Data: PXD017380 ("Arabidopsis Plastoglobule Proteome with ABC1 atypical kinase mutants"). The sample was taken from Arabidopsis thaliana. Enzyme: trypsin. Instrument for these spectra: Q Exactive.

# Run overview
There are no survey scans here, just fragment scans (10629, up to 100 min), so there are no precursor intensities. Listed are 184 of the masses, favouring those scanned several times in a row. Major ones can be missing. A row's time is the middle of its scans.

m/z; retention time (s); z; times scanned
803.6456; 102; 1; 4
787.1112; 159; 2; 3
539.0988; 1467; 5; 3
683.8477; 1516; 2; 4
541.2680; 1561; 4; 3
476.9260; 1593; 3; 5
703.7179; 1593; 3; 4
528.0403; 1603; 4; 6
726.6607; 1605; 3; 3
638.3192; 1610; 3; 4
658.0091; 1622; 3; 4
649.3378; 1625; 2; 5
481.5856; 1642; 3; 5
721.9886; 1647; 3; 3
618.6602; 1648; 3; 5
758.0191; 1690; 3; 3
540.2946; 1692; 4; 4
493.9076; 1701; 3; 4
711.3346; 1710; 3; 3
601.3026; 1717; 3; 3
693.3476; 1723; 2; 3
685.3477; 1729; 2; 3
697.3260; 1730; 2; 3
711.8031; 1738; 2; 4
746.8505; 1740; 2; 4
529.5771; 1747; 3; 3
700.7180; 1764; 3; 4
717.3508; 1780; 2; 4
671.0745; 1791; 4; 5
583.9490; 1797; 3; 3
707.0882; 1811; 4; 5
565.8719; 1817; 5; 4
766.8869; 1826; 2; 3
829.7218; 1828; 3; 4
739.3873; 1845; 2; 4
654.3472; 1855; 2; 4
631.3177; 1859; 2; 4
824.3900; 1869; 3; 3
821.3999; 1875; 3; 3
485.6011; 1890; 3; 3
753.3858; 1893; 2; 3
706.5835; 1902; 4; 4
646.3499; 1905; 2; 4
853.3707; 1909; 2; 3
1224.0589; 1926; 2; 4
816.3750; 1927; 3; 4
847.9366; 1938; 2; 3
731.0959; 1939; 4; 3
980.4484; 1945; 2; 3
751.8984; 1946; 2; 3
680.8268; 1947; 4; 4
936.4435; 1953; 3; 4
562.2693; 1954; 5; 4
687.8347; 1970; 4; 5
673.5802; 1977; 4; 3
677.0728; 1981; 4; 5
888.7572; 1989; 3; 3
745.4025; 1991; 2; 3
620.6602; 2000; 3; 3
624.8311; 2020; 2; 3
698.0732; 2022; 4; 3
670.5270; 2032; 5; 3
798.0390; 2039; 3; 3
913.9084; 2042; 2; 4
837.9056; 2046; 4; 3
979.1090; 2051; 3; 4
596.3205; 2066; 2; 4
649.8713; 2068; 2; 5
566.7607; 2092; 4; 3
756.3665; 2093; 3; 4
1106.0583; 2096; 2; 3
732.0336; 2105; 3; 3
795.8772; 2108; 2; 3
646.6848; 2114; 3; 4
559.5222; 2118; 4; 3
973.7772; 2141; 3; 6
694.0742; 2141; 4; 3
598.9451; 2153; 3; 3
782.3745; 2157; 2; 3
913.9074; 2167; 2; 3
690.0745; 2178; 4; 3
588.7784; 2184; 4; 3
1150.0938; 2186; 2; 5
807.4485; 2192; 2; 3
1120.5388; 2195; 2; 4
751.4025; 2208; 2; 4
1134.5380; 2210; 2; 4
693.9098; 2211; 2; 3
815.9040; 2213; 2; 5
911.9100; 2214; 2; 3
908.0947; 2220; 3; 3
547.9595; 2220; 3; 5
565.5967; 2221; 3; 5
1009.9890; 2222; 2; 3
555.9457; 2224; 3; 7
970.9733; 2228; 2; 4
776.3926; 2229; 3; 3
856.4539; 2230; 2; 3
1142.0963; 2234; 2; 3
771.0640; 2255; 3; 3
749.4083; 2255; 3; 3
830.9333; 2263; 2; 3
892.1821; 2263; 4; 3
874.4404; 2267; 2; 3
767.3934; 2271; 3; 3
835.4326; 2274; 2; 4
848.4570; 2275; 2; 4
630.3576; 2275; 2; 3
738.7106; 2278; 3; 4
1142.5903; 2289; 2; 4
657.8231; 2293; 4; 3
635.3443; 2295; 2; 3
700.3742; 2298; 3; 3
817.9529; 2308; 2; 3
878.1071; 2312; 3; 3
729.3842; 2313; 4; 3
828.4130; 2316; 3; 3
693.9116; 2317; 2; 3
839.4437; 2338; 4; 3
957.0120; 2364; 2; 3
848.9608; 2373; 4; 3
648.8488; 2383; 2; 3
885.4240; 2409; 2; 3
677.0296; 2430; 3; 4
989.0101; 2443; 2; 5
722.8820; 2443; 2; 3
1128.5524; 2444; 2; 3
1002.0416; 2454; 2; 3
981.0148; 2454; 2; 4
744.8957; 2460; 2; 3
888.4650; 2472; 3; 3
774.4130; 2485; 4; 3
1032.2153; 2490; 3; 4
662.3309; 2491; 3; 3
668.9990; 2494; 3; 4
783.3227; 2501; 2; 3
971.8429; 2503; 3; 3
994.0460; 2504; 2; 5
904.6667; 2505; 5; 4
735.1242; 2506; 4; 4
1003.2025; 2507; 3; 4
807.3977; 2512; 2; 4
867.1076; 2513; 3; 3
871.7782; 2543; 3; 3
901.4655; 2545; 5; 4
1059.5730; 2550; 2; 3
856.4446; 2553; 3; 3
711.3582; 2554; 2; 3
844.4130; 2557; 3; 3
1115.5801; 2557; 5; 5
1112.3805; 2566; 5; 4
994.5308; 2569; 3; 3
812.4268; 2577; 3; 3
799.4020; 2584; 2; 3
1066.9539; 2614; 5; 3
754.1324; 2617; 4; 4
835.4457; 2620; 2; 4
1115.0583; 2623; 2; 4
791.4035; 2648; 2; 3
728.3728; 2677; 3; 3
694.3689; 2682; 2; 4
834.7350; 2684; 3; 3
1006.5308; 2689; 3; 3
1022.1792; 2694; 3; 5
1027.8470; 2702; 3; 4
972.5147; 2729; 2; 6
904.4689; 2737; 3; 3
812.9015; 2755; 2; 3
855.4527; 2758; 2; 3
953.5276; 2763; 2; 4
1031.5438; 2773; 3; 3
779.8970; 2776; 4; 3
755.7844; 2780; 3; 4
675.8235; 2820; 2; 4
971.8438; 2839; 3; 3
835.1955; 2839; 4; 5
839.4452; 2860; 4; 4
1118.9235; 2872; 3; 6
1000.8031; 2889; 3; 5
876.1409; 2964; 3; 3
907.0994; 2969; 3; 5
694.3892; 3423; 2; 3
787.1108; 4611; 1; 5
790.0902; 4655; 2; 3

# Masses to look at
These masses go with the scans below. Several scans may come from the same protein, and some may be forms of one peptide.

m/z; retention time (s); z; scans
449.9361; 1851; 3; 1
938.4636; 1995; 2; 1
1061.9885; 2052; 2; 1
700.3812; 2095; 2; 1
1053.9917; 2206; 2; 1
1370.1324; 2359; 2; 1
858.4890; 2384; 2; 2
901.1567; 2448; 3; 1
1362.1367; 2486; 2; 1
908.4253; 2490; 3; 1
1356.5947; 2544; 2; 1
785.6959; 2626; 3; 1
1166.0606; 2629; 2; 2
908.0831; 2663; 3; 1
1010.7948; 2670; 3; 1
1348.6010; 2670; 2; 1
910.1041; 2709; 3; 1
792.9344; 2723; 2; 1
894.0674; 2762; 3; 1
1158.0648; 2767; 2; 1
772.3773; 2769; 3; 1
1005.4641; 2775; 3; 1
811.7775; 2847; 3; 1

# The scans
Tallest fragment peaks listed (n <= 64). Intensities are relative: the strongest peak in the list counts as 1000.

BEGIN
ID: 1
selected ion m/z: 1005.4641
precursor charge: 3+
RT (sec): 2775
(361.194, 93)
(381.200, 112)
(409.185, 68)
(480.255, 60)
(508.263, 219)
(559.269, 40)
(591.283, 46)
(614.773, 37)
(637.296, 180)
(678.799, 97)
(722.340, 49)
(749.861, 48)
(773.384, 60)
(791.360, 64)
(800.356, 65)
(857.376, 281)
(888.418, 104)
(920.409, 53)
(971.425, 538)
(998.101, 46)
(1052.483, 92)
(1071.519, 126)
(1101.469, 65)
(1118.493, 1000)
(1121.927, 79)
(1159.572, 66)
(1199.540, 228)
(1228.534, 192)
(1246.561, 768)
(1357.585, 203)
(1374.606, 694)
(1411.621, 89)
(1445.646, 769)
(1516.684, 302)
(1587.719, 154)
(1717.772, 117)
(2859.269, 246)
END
Peptide candidates:
1. GFGFVTMSTAAEVEAAAQQFNGYEFEGR, very likely
Ions assigned:
b4	409.185
b5	508.263
y10-H2O++	614.773
y5	637.296
y11-H2O++	678.799
b7-H2O	722.340
y6	800.356
y7	857.376
y8	971.425
b11-H2O	1052.483
y9-NH3	1101.469
y9	1118.493
b12	1199.540
y10-H2O	1228.534
y10	1246.561
y11-NH3	1357.585
y11	1374.606
y12	1445.646
y13	1516.684
y14	1587.719

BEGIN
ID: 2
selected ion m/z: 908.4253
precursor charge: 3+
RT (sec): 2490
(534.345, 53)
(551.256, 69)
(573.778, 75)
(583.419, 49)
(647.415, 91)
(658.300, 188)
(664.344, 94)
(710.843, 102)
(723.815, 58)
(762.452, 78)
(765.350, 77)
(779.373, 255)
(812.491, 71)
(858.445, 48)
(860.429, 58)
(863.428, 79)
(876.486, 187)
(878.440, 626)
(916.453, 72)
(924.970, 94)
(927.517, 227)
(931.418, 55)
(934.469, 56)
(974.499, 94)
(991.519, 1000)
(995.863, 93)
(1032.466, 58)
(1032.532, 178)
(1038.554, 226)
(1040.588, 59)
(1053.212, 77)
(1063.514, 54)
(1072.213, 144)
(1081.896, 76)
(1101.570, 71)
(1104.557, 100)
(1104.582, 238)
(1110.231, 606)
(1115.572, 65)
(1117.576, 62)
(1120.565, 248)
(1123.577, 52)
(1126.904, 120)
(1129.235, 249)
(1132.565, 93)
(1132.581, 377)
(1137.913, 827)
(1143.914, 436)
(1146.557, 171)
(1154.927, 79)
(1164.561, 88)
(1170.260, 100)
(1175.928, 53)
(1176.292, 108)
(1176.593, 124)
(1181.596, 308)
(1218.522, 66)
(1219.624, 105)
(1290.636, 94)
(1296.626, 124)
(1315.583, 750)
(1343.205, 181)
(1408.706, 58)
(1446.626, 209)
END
Peptide candidates:
1. QVEPYFVAETIMPGETGFDSYGASK, very likely
Ions assigned:
y13++	658.300
y14++	723.815
b7	863.428
b8-H2O	916.453
y9	931.418
b8	934.469
y10	1032.466
b9	1063.514
b10-H2O	1146.557
b10	1164.561
y12	1218.522
y13	1315.583
y14	1446.626

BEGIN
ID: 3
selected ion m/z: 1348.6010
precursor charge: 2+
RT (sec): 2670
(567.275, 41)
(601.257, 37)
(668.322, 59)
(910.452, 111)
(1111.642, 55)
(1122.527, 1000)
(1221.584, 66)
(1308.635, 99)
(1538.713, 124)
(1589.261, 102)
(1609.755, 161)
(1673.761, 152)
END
Peptide candidates:
1. FDSSTNLEEAFM(+15.99)SVPDLETMNFR, very likely
Ions assigned:
y4	567.275
y5	668.322
y7	910.452
y9	1122.527
y10	1221.584
y11	1308.635
y14	1673.761

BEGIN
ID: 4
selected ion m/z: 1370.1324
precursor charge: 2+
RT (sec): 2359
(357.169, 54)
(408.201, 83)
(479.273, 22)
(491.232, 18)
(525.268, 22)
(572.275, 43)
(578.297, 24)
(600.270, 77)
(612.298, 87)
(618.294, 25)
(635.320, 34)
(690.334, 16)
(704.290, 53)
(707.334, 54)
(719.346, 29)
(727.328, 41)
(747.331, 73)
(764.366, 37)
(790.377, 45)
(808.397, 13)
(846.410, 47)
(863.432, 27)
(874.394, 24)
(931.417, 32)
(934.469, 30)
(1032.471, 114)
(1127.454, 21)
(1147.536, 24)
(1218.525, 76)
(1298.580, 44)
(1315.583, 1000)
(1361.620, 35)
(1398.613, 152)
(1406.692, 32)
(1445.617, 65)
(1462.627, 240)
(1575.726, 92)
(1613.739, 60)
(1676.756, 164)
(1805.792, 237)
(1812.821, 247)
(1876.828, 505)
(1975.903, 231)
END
Relative to scan 2, this peptide measures about 16.00 Da heavier. The peaks in common include scan 2's b7, b8, y9, y10, y12 and y13. Shifted by that mass: that scan's y14 to 1462.627.
Peptide candidates:
1. QVEPYFVAETIM(+15.99)PGETGFDSYGASK, near certain
Ions assigned:
y5	525.268
PYFVA internal	578.297
b5-NH3	600.270
y6	612.298
y7	727.328
b6-NH3	747.331
b6	764.366
b7-NH3	846.410
b7	863.432
y8	874.394
y9	931.417
b8	934.469
y10	1032.471
b10-NH3	1147.536
y12	1218.525
y13	1315.583
parent-NH3++	1361.620
y14-CH4SO	1398.613
y14	1462.627
y16	1676.756
y17	1805.792
y18-CH4SO	1812.821
y18	1876.828
y19	1975.903

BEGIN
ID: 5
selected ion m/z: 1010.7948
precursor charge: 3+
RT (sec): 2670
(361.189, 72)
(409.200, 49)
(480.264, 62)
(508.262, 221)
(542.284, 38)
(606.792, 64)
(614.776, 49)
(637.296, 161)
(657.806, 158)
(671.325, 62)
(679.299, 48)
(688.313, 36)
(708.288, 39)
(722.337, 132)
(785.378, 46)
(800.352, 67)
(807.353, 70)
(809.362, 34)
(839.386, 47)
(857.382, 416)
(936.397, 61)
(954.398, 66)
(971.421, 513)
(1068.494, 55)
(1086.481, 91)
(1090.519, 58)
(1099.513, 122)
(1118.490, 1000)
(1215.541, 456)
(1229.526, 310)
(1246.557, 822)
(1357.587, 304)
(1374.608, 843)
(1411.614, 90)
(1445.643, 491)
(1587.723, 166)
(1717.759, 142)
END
Against scan 1, the neutral mass is about 15.99 Da heavier. The peaks in common include that scan's y6, y7, y8, y9, y10, y11, y12 and y14. Shifted by that mass: scan 1's b12 to 1215.541.
Peptide candidates:
1. GFGFVTM(+15.99)STAAEVEAAAQQFNGYEFEGR, very likely
Ions assigned:
y3	361.189
a5	480.264
b5	508.262
y10-H2O++	614.776
y5	637.296
y11-NH3++	679.299
y6	800.352
y7	857.382
y8-NH3	954.398
y8	971.421
b11-H2O	1068.494
b11	1086.481
y9	1118.490
b12	1215.541
y10-NH3	1229.526
y10	1246.557
y11-NH3	1357.587
y11	1374.608
y12	1445.643
y14	1587.723

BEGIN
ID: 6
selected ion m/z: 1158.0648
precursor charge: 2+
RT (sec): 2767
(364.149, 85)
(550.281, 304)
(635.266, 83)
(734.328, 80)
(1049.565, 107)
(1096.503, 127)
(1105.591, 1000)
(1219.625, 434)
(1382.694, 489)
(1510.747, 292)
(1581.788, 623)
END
Peptide candidates:
1. DGVSFEVAQYNPPFTLPFMR, very likely
Ions assigned:
SFE internal	364.149
y4	550.281
b6	635.266
b7	734.328
b10	1096.503
y9	1105.591
y10	1219.625
y11	1382.694
y12	1510.747
y13	1581.788

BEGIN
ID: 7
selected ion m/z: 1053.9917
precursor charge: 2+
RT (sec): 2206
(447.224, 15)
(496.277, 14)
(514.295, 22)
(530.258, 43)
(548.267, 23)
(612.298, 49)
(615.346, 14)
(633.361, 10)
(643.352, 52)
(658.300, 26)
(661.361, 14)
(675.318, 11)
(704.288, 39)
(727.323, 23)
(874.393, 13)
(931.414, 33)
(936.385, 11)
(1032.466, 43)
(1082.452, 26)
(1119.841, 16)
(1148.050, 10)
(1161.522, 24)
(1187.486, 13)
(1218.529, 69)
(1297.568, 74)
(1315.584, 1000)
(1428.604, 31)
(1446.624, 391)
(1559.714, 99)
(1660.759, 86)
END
Against scan 2, this peptide measures about 616.29 Da lighter. Recurring here: that scan's y9, y10, y12, y13, y13++ and y14. Shifted by that mass: scan 2's b9 to 447.224 (b4 here), b10 to 548.267 (b5 here).
Peptide candidates:
1. FVAETIMPGETGFDSYGASK, near certain
Ions assigned:
b4	447.224
b5-H2O	530.258
b5	548.267
y6	612.298
a6	633.361
b6-H2O	643.352
y13++	658.300
b6	661.361
y7	727.323
y8	874.393
y9	931.414
y10	1032.466
y11	1161.522
y12	1218.529
y13-H2O	1297.568
y13	1315.584
y14-H2O	1428.604
y14	1446.624
y15	1559.714
y16	1660.759

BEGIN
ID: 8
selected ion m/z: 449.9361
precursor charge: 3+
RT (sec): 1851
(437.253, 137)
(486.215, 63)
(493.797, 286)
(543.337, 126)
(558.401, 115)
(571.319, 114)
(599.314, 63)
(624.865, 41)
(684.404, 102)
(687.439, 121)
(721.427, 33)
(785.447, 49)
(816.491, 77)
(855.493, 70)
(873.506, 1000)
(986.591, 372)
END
Peptide candidates: no confident match

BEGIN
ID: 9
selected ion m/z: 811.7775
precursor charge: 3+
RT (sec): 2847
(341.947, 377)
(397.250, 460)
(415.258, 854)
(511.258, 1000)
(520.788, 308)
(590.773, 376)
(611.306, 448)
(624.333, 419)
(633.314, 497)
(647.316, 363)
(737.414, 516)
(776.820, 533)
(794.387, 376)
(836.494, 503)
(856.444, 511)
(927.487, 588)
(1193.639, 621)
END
Peptide candidates:
1. QILGTDLDALSLEEVVLLSYNK, very likely
Ions assigned:
y4	511.258
b6-NH3	611.306
y5	624.333
y6	737.414
y7	836.494
b8	856.444
b9	927.487
y10	1193.639

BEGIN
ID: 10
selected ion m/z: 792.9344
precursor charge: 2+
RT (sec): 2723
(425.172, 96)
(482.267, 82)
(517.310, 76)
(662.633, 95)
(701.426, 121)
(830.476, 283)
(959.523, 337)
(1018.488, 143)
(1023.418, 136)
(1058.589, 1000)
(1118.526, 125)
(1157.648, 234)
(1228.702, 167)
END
Peptide candidates:
1. GIGEAVVEELATLGAR, very likely
Ions assigned:
y5	517.310
y7	701.426
y8	830.476
y9	959.523
y10	1058.589
y11	1157.648
y12	1228.702

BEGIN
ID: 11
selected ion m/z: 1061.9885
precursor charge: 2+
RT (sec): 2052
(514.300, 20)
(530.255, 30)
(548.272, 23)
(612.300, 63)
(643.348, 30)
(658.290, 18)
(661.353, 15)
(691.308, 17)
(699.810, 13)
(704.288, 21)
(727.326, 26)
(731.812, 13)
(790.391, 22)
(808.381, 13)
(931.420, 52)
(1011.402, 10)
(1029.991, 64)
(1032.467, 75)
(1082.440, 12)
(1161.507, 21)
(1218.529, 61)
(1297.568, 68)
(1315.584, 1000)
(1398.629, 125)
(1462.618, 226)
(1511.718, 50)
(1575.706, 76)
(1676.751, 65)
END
Relative to scan 7, the neutral mass is about 15.99 Da heavier. Shared peaks include that scan's y6, y7, y9, y10, y11, y12, y13 and y13++. Shifted by that mass: that scan's y14 to 1462.618, y15 to 1575.706, y16 to 1676.751.
Peptide candidates:
1. FVAETIM(+15.99)PGETGFDSYGASK, near certain
Ions assigned:
b5	548.272
y6	612.300
b6-H2O	643.348
y13++	658.290
b6	661.353
y14-CH4SO++	699.810
y7	727.326
y14++	731.812
y9	931.420
parent-CH4SO++	1029.991
y10	1032.467
y11	1161.507
y12	1218.529
y13-H2O	1297.568
y13	1315.584
y14	1462.618
y15	1575.706
y16	1676.751

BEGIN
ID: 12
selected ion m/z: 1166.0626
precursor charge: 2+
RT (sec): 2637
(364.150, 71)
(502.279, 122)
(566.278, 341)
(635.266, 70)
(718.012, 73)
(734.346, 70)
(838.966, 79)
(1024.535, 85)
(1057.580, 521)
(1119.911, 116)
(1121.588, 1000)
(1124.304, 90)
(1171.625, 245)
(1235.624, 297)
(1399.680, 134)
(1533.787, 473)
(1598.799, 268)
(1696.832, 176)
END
Relative to scan 6, the neutral mass is about 16.00 Da heavier. Shared peaks include that scan's b6. Shifted by that mass: that scan's y4 to 566.278, y9 to 1121.588, y10 to 1235.624.
Peptide candidates:
1. DGVSFEVAQYNPPFTLPFM(+15.99)R, very likely
Ions assigned:
SFE internal	364.150
y4-CH4SO	502.279
y4	566.278
b6	635.266
b7	734.346
y8	1024.535
y9-CH4SO	1057.580
y9	1121.588
y10-CH4SO	1171.625
y10	1235.624
y13-CH4SO	1533.787
y14	1696.832

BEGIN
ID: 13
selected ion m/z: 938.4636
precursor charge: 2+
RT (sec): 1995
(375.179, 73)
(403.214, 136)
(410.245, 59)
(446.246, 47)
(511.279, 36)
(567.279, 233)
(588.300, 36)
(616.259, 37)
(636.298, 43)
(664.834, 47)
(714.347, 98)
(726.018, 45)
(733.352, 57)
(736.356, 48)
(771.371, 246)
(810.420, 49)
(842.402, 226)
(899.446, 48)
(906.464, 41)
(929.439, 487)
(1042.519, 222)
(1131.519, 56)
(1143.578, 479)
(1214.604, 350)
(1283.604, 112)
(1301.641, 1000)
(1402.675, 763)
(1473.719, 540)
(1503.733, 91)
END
Peptide candidates:
1. VGVM(+15.99)ATSATLSAGFYQEK, near certain
Ions assigned:
y4	567.279
y5	714.347
b8	733.352
y6	771.371
y7	842.402
parent-CH4SO++	906.464
y8	929.439
y9	1042.519
y10	1143.578
y11	1214.604
y12-H2O	1283.604
y12	1301.641
y13	1402.675
y14	1473.719

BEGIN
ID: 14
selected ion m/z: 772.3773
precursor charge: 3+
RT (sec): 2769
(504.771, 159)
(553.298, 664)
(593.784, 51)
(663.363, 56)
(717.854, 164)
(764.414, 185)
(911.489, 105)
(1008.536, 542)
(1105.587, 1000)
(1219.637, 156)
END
Compared with scan 12, the neutral mass is about 16.00 Da lighter. Shifted by that mass: scan 12's y8 to 1008.536, y9 to 1105.587, y10 to 1219.637.
Peptide candidates:
1. DGVSFEVAQYNPPFTLPFMR, very likely
Ions assigned:
y8++	504.771
y9++	553.298
y5	663.363
y6	764.414
y7	911.489
y8	1008.536
y9	1105.587
y10	1219.637

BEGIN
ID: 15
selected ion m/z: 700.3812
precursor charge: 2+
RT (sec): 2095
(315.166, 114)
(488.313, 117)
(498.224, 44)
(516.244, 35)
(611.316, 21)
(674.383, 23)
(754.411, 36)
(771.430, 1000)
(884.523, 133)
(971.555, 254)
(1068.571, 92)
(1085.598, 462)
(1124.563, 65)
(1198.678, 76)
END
Peptide candidates:
1. NSLNSLPADSLLR, near certain
Ions assigned:
b3	315.166
y4	488.313
b5-H2O	498.224
b5	516.244
b6-H2O	611.316
y6	674.383
y7-NH3	754.411
y7	771.430
y8	884.523
y9	971.555
y10-NH3	1068.571
y10	1085.598
y11	1198.678

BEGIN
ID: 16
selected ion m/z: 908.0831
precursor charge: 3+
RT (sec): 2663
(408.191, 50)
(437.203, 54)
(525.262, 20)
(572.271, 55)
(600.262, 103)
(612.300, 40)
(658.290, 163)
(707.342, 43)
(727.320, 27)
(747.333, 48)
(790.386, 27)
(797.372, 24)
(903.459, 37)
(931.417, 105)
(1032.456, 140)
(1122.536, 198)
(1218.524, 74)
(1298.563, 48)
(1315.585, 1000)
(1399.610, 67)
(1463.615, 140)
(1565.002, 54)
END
Relative to scan 4, the neutral mass is about 17.02 Da lighter. Recurring here: that scan's y5, y6, y7, y9, y10, y12 and y13. Moved by the same mass: scan 4's b6 to 747.333.
Peptide candidates:
1. (-17.03)-QVEPYFVAETIM(+15.99)PGETGFDSYGASK, very likely
Ions assigned:
PYF internal	408.191
b4	437.203
y5	525.262
a5	572.271
b5	600.262
y6	612.300
y13++	658.290
PYFVAE internal	707.342
y7	727.320
b6	747.333
y9	931.417
y10	1032.456
y12	1218.524
y13-NH3	1298.563
y13	1315.585

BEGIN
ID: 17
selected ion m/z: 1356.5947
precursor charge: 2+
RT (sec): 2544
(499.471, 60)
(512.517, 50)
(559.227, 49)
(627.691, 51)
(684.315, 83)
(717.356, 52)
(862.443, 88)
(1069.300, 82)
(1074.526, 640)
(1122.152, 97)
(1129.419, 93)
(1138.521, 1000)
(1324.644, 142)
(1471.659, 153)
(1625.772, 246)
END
Relative to scan 3, the neutral mass is about 15.99 Da heavier. Shifted by that mass: that scan's y5 to 684.315, y9 to 1138.521, y11 to 1324.644.
Peptide candidates:
1. FDSSTNLEEAFM(+15.99)SVPDLETM(+15.99)NFR, toss-up
Ions assigned:
y5	684.315
y7-CH4SO	862.443
y9-CH4SO	1074.526
y9	1138.521
y11	1324.644
y12	1471.659
y14-CH4SO	1625.772

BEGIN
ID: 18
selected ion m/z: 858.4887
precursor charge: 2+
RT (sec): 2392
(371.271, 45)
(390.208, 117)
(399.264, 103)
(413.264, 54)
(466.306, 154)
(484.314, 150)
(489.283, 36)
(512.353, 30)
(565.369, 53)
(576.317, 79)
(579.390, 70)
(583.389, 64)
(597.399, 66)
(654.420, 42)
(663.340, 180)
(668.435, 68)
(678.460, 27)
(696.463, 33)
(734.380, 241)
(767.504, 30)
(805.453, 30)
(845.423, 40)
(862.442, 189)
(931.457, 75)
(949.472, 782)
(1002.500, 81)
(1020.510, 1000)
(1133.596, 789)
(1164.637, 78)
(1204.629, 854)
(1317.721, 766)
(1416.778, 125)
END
Peptide candidates:
1. VSLVLALASQASSVSQR, near certain
Ions assigned:
y3	390.208
b4	399.264
y4	489.283
b5	512.353
b6-H2O	565.369
y5	576.317
b6	583.389
y6	663.340
b7-H2O	678.460
b7	696.463
y7	734.380
b8	767.504
y8-NH3	845.423
y8	862.442
y9-H2O	931.457
y9	949.472
y10-H2O	1002.500
y10	1020.510
y11	1133.596
y12	1204.629
y13	1317.721
y14	1416.778

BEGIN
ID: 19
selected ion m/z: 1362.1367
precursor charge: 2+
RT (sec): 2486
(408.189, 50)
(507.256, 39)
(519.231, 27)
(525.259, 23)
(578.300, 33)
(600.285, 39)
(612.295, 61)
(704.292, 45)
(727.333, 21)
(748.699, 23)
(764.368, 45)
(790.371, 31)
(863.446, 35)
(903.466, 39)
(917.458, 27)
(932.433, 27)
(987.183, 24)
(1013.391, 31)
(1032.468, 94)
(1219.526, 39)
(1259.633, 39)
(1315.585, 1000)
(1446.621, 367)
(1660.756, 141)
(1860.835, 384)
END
Same neutral mass as scan 2, at another charge and at about the same time. The peaks in common include that scan's b7, y10, y13 and y14.
Peptide candidates:
1. QVEPYFVAETIMPGETGFDSYGASK, very likely
Ions assigned:
y5-H2O	507.256
y5	525.259
PYFVA internal	578.300
y6	612.295
y7	727.333
b6	764.368
b7	863.446
b8-NH3	917.458
y10	1032.468
b11-H2O	1259.633
y13	1315.585
y14	1446.621
y16	1660.756
y18	1860.835

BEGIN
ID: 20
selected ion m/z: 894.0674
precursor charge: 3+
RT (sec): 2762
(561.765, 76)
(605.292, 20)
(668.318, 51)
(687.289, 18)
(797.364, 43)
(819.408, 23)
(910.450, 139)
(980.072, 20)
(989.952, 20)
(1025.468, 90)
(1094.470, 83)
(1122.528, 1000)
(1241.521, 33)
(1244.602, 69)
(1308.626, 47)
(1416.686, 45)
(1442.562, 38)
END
Compared with scan 3, the neutral mass is about 16.01 Da lighter. The peaks in common include that scan's y5, y7, y9 and y11.
Peptide candidates:
1. FDSSTNLEEAFMSVPDLETMNFR, very likely
Ions assigned:
y9++	561.765
y5	668.318
y6	797.364
y7	910.450
y8	1025.468
b10	1094.470
y9	1122.528
b11	1241.521
y11	1308.626
b13-NH3	1442.562

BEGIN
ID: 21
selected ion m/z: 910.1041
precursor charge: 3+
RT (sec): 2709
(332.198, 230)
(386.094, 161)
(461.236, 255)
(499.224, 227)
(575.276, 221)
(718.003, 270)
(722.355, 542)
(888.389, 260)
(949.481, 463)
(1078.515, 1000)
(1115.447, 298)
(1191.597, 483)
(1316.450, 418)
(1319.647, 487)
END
Peptide candidates:
1. LYVGNLSWGVDDM(+15.99)ALENLFNEQGK, very likely
Ions assigned:
y3	332.198
y4	461.236
y5	575.276
y6	722.355
y8	949.481
y9	1078.515
y10	1191.597
b12	1319.647

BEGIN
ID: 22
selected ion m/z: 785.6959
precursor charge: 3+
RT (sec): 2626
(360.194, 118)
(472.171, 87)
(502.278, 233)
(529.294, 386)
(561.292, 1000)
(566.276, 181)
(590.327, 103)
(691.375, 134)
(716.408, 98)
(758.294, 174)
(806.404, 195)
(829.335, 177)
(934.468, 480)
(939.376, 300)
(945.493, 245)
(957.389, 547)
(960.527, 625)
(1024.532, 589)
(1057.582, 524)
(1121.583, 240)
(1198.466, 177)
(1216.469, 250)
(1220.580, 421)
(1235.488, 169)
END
Peptide candidates:
1. DGVSFEVAQYNPPFTLPFM(+15.99)R + an aluminium ion in place of three protons (+23.958 Da) (site open), long shot
Ions assigned:
y4-CH4SO	502.278
y9-CH4SO++	529.294
y9++	561.292
y4	566.276
y6-CH4SO	716.408
b7	758.294
b8	829.335
b9-H2O	939.376
b9	957.389
y8-CH4SO	960.527
y8	1024.532
y9-CH4SO	1057.582
y9	1121.583

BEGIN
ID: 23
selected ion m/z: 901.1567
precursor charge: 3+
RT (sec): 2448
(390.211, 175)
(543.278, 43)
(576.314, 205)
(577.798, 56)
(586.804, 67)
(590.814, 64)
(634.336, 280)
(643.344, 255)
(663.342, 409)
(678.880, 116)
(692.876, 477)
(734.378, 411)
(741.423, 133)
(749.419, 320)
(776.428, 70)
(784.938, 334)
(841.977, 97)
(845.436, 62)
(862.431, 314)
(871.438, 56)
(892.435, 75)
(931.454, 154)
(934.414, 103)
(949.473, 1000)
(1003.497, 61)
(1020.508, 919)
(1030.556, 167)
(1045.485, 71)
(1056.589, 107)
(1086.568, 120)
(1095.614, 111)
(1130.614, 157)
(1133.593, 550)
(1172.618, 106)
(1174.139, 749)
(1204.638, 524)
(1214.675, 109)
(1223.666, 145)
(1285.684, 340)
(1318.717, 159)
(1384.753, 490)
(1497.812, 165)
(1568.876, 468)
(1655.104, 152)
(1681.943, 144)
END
Compared with scan 18, this peptide measures about 985.49 Da heavier. The peaks in common include scan 18's y5, y6, y7, y8, y9, y10, y11 and y12. Moved by the same mass: that scan's b4 to 1384.753 (b14 here), b5 to 1497.812 (b15 here), b6 to 1568.876 (b16 here), b7 to 1681.943 (b17 here).
Peptide candidates:
1. SPAVSATESRVSLVLALASQASSVSQR, near certain
Ions assigned:
y3	390.211
b11++	543.278
y5	576.314
b12-H2O++	577.798
b12++	586.804
b13-H2O++	634.336
b13++	643.344
y6	663.342
b14++	692.876
y7	734.378
b15++	749.419
b16-NH3++	776.428
b16++	784.938
y8	862.431
y9-H2O	931.454
y9	949.473
y10-NH3	1003.497
y10	1020.508
y21-NH3++	1086.568
y22++	1130.614
y11	1133.593
y23++	1174.139
y12	1204.638
y24-H2O++	1214.675
y24++	1223.666
b13	1285.684
b14	1384.753
b15	1497.812
b16	1568.876
b17	1681.943

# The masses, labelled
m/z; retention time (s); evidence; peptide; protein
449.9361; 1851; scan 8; unassigned; -
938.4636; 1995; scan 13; VGVM(+15.99)ATSATLSAGFYQEK; hypothetical protein (A0A654EKW3)
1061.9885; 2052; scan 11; FVAETIM(+15.99)PGETGFDSYGASK; At3g10130
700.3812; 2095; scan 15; NSLNSLPADSLLR; hypothetical protein (A0A654EKW3)
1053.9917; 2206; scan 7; FVAETIMPGETGFDSYGASK; At3g10130
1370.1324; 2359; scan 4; QVEPYFVAETIM(+15.99)PGETGFDSYGASK; At3g10130
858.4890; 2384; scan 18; VSLVLALASQASSVSQR; At3g10130
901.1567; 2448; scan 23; SPAVSATESRVSLVLALASQASSVSQR; At3g10130
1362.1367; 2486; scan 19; QVEPYFVAETIMPGETGFDSYGASK; At3g10130
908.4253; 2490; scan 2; QVEPYFVAETIMPGETGFDSYGASK; At3g10130
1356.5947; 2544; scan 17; FDSSTNLEEAFM(+15.99)SVPDLETM(+15.99)NFR (uncertain); At3g10130, if the peptide is right
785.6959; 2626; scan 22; DGVSFEVAQYNPPFTLPFM(+15.99)R with an aluminium ion in place of three protons (+23.958 Da); the site is not settled (only a guess); At3g10130, if the peptide is right
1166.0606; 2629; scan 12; DGVSFEVAQYNPPFTLPFM(+15.99)R; At3g10130
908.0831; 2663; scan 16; (-17.03)-QVEPYFVAETIM(+15.99)PGETGFDSYGASK; At3g10130
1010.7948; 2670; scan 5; GFGFVTM(+15.99)STAAEVEAAAQQFNGYEFEGR; CP29A
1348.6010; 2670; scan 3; FDSSTNLEEAFM(+15.99)SVPDLETMNFR; At3g10130
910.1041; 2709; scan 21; LYVGNLSWGVDDM(+15.99)ALENLFNEQGK; CP29A
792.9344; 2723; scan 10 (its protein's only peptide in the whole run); GIGEAVVEELATLGAR; SDR (rests on one peptide)
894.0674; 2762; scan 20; FDSSTNLEEAFMSVPDLETMNFR; At3g10130
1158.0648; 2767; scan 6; DGVSFEVAQYNPPFTLPFMR; At3g10130
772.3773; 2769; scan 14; DGVSFEVAQYNPPFTLPFMR; At3g10130
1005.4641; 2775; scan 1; GFGFVTMSTAAEVEAAAQQFNGYEFEGR; CP29A
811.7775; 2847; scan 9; QILGTDLDALSLEEVVLLSYNK; FSD2

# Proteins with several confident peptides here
- Scans 1, 5 and 21: 2 peptides of 29 kDa ribonucleoprotein, chloroplastic (CP29A, Q43349). These scans cover residues 141-168 and 259-282 of its 342 residues.
- Scans 2, 3, 4, 6, 7, 11, 12, 14, 16, 18, 19, 20 and 23: 6 peptides of Heme-binding-like protein At3g10130, chloroplastic (At3g10130, Q9SR77). These scans cover residues 54-80, 98-120, 132-156 and 277-296 of its 309 residues. Scans 17 and 22 may belong here too.
- Scans 13 and 15: 2 peptides of hypothetical protein (At1g15410, A0A654EKW3). These scans cover residues 64-76 and 218-235 of its 330 residues.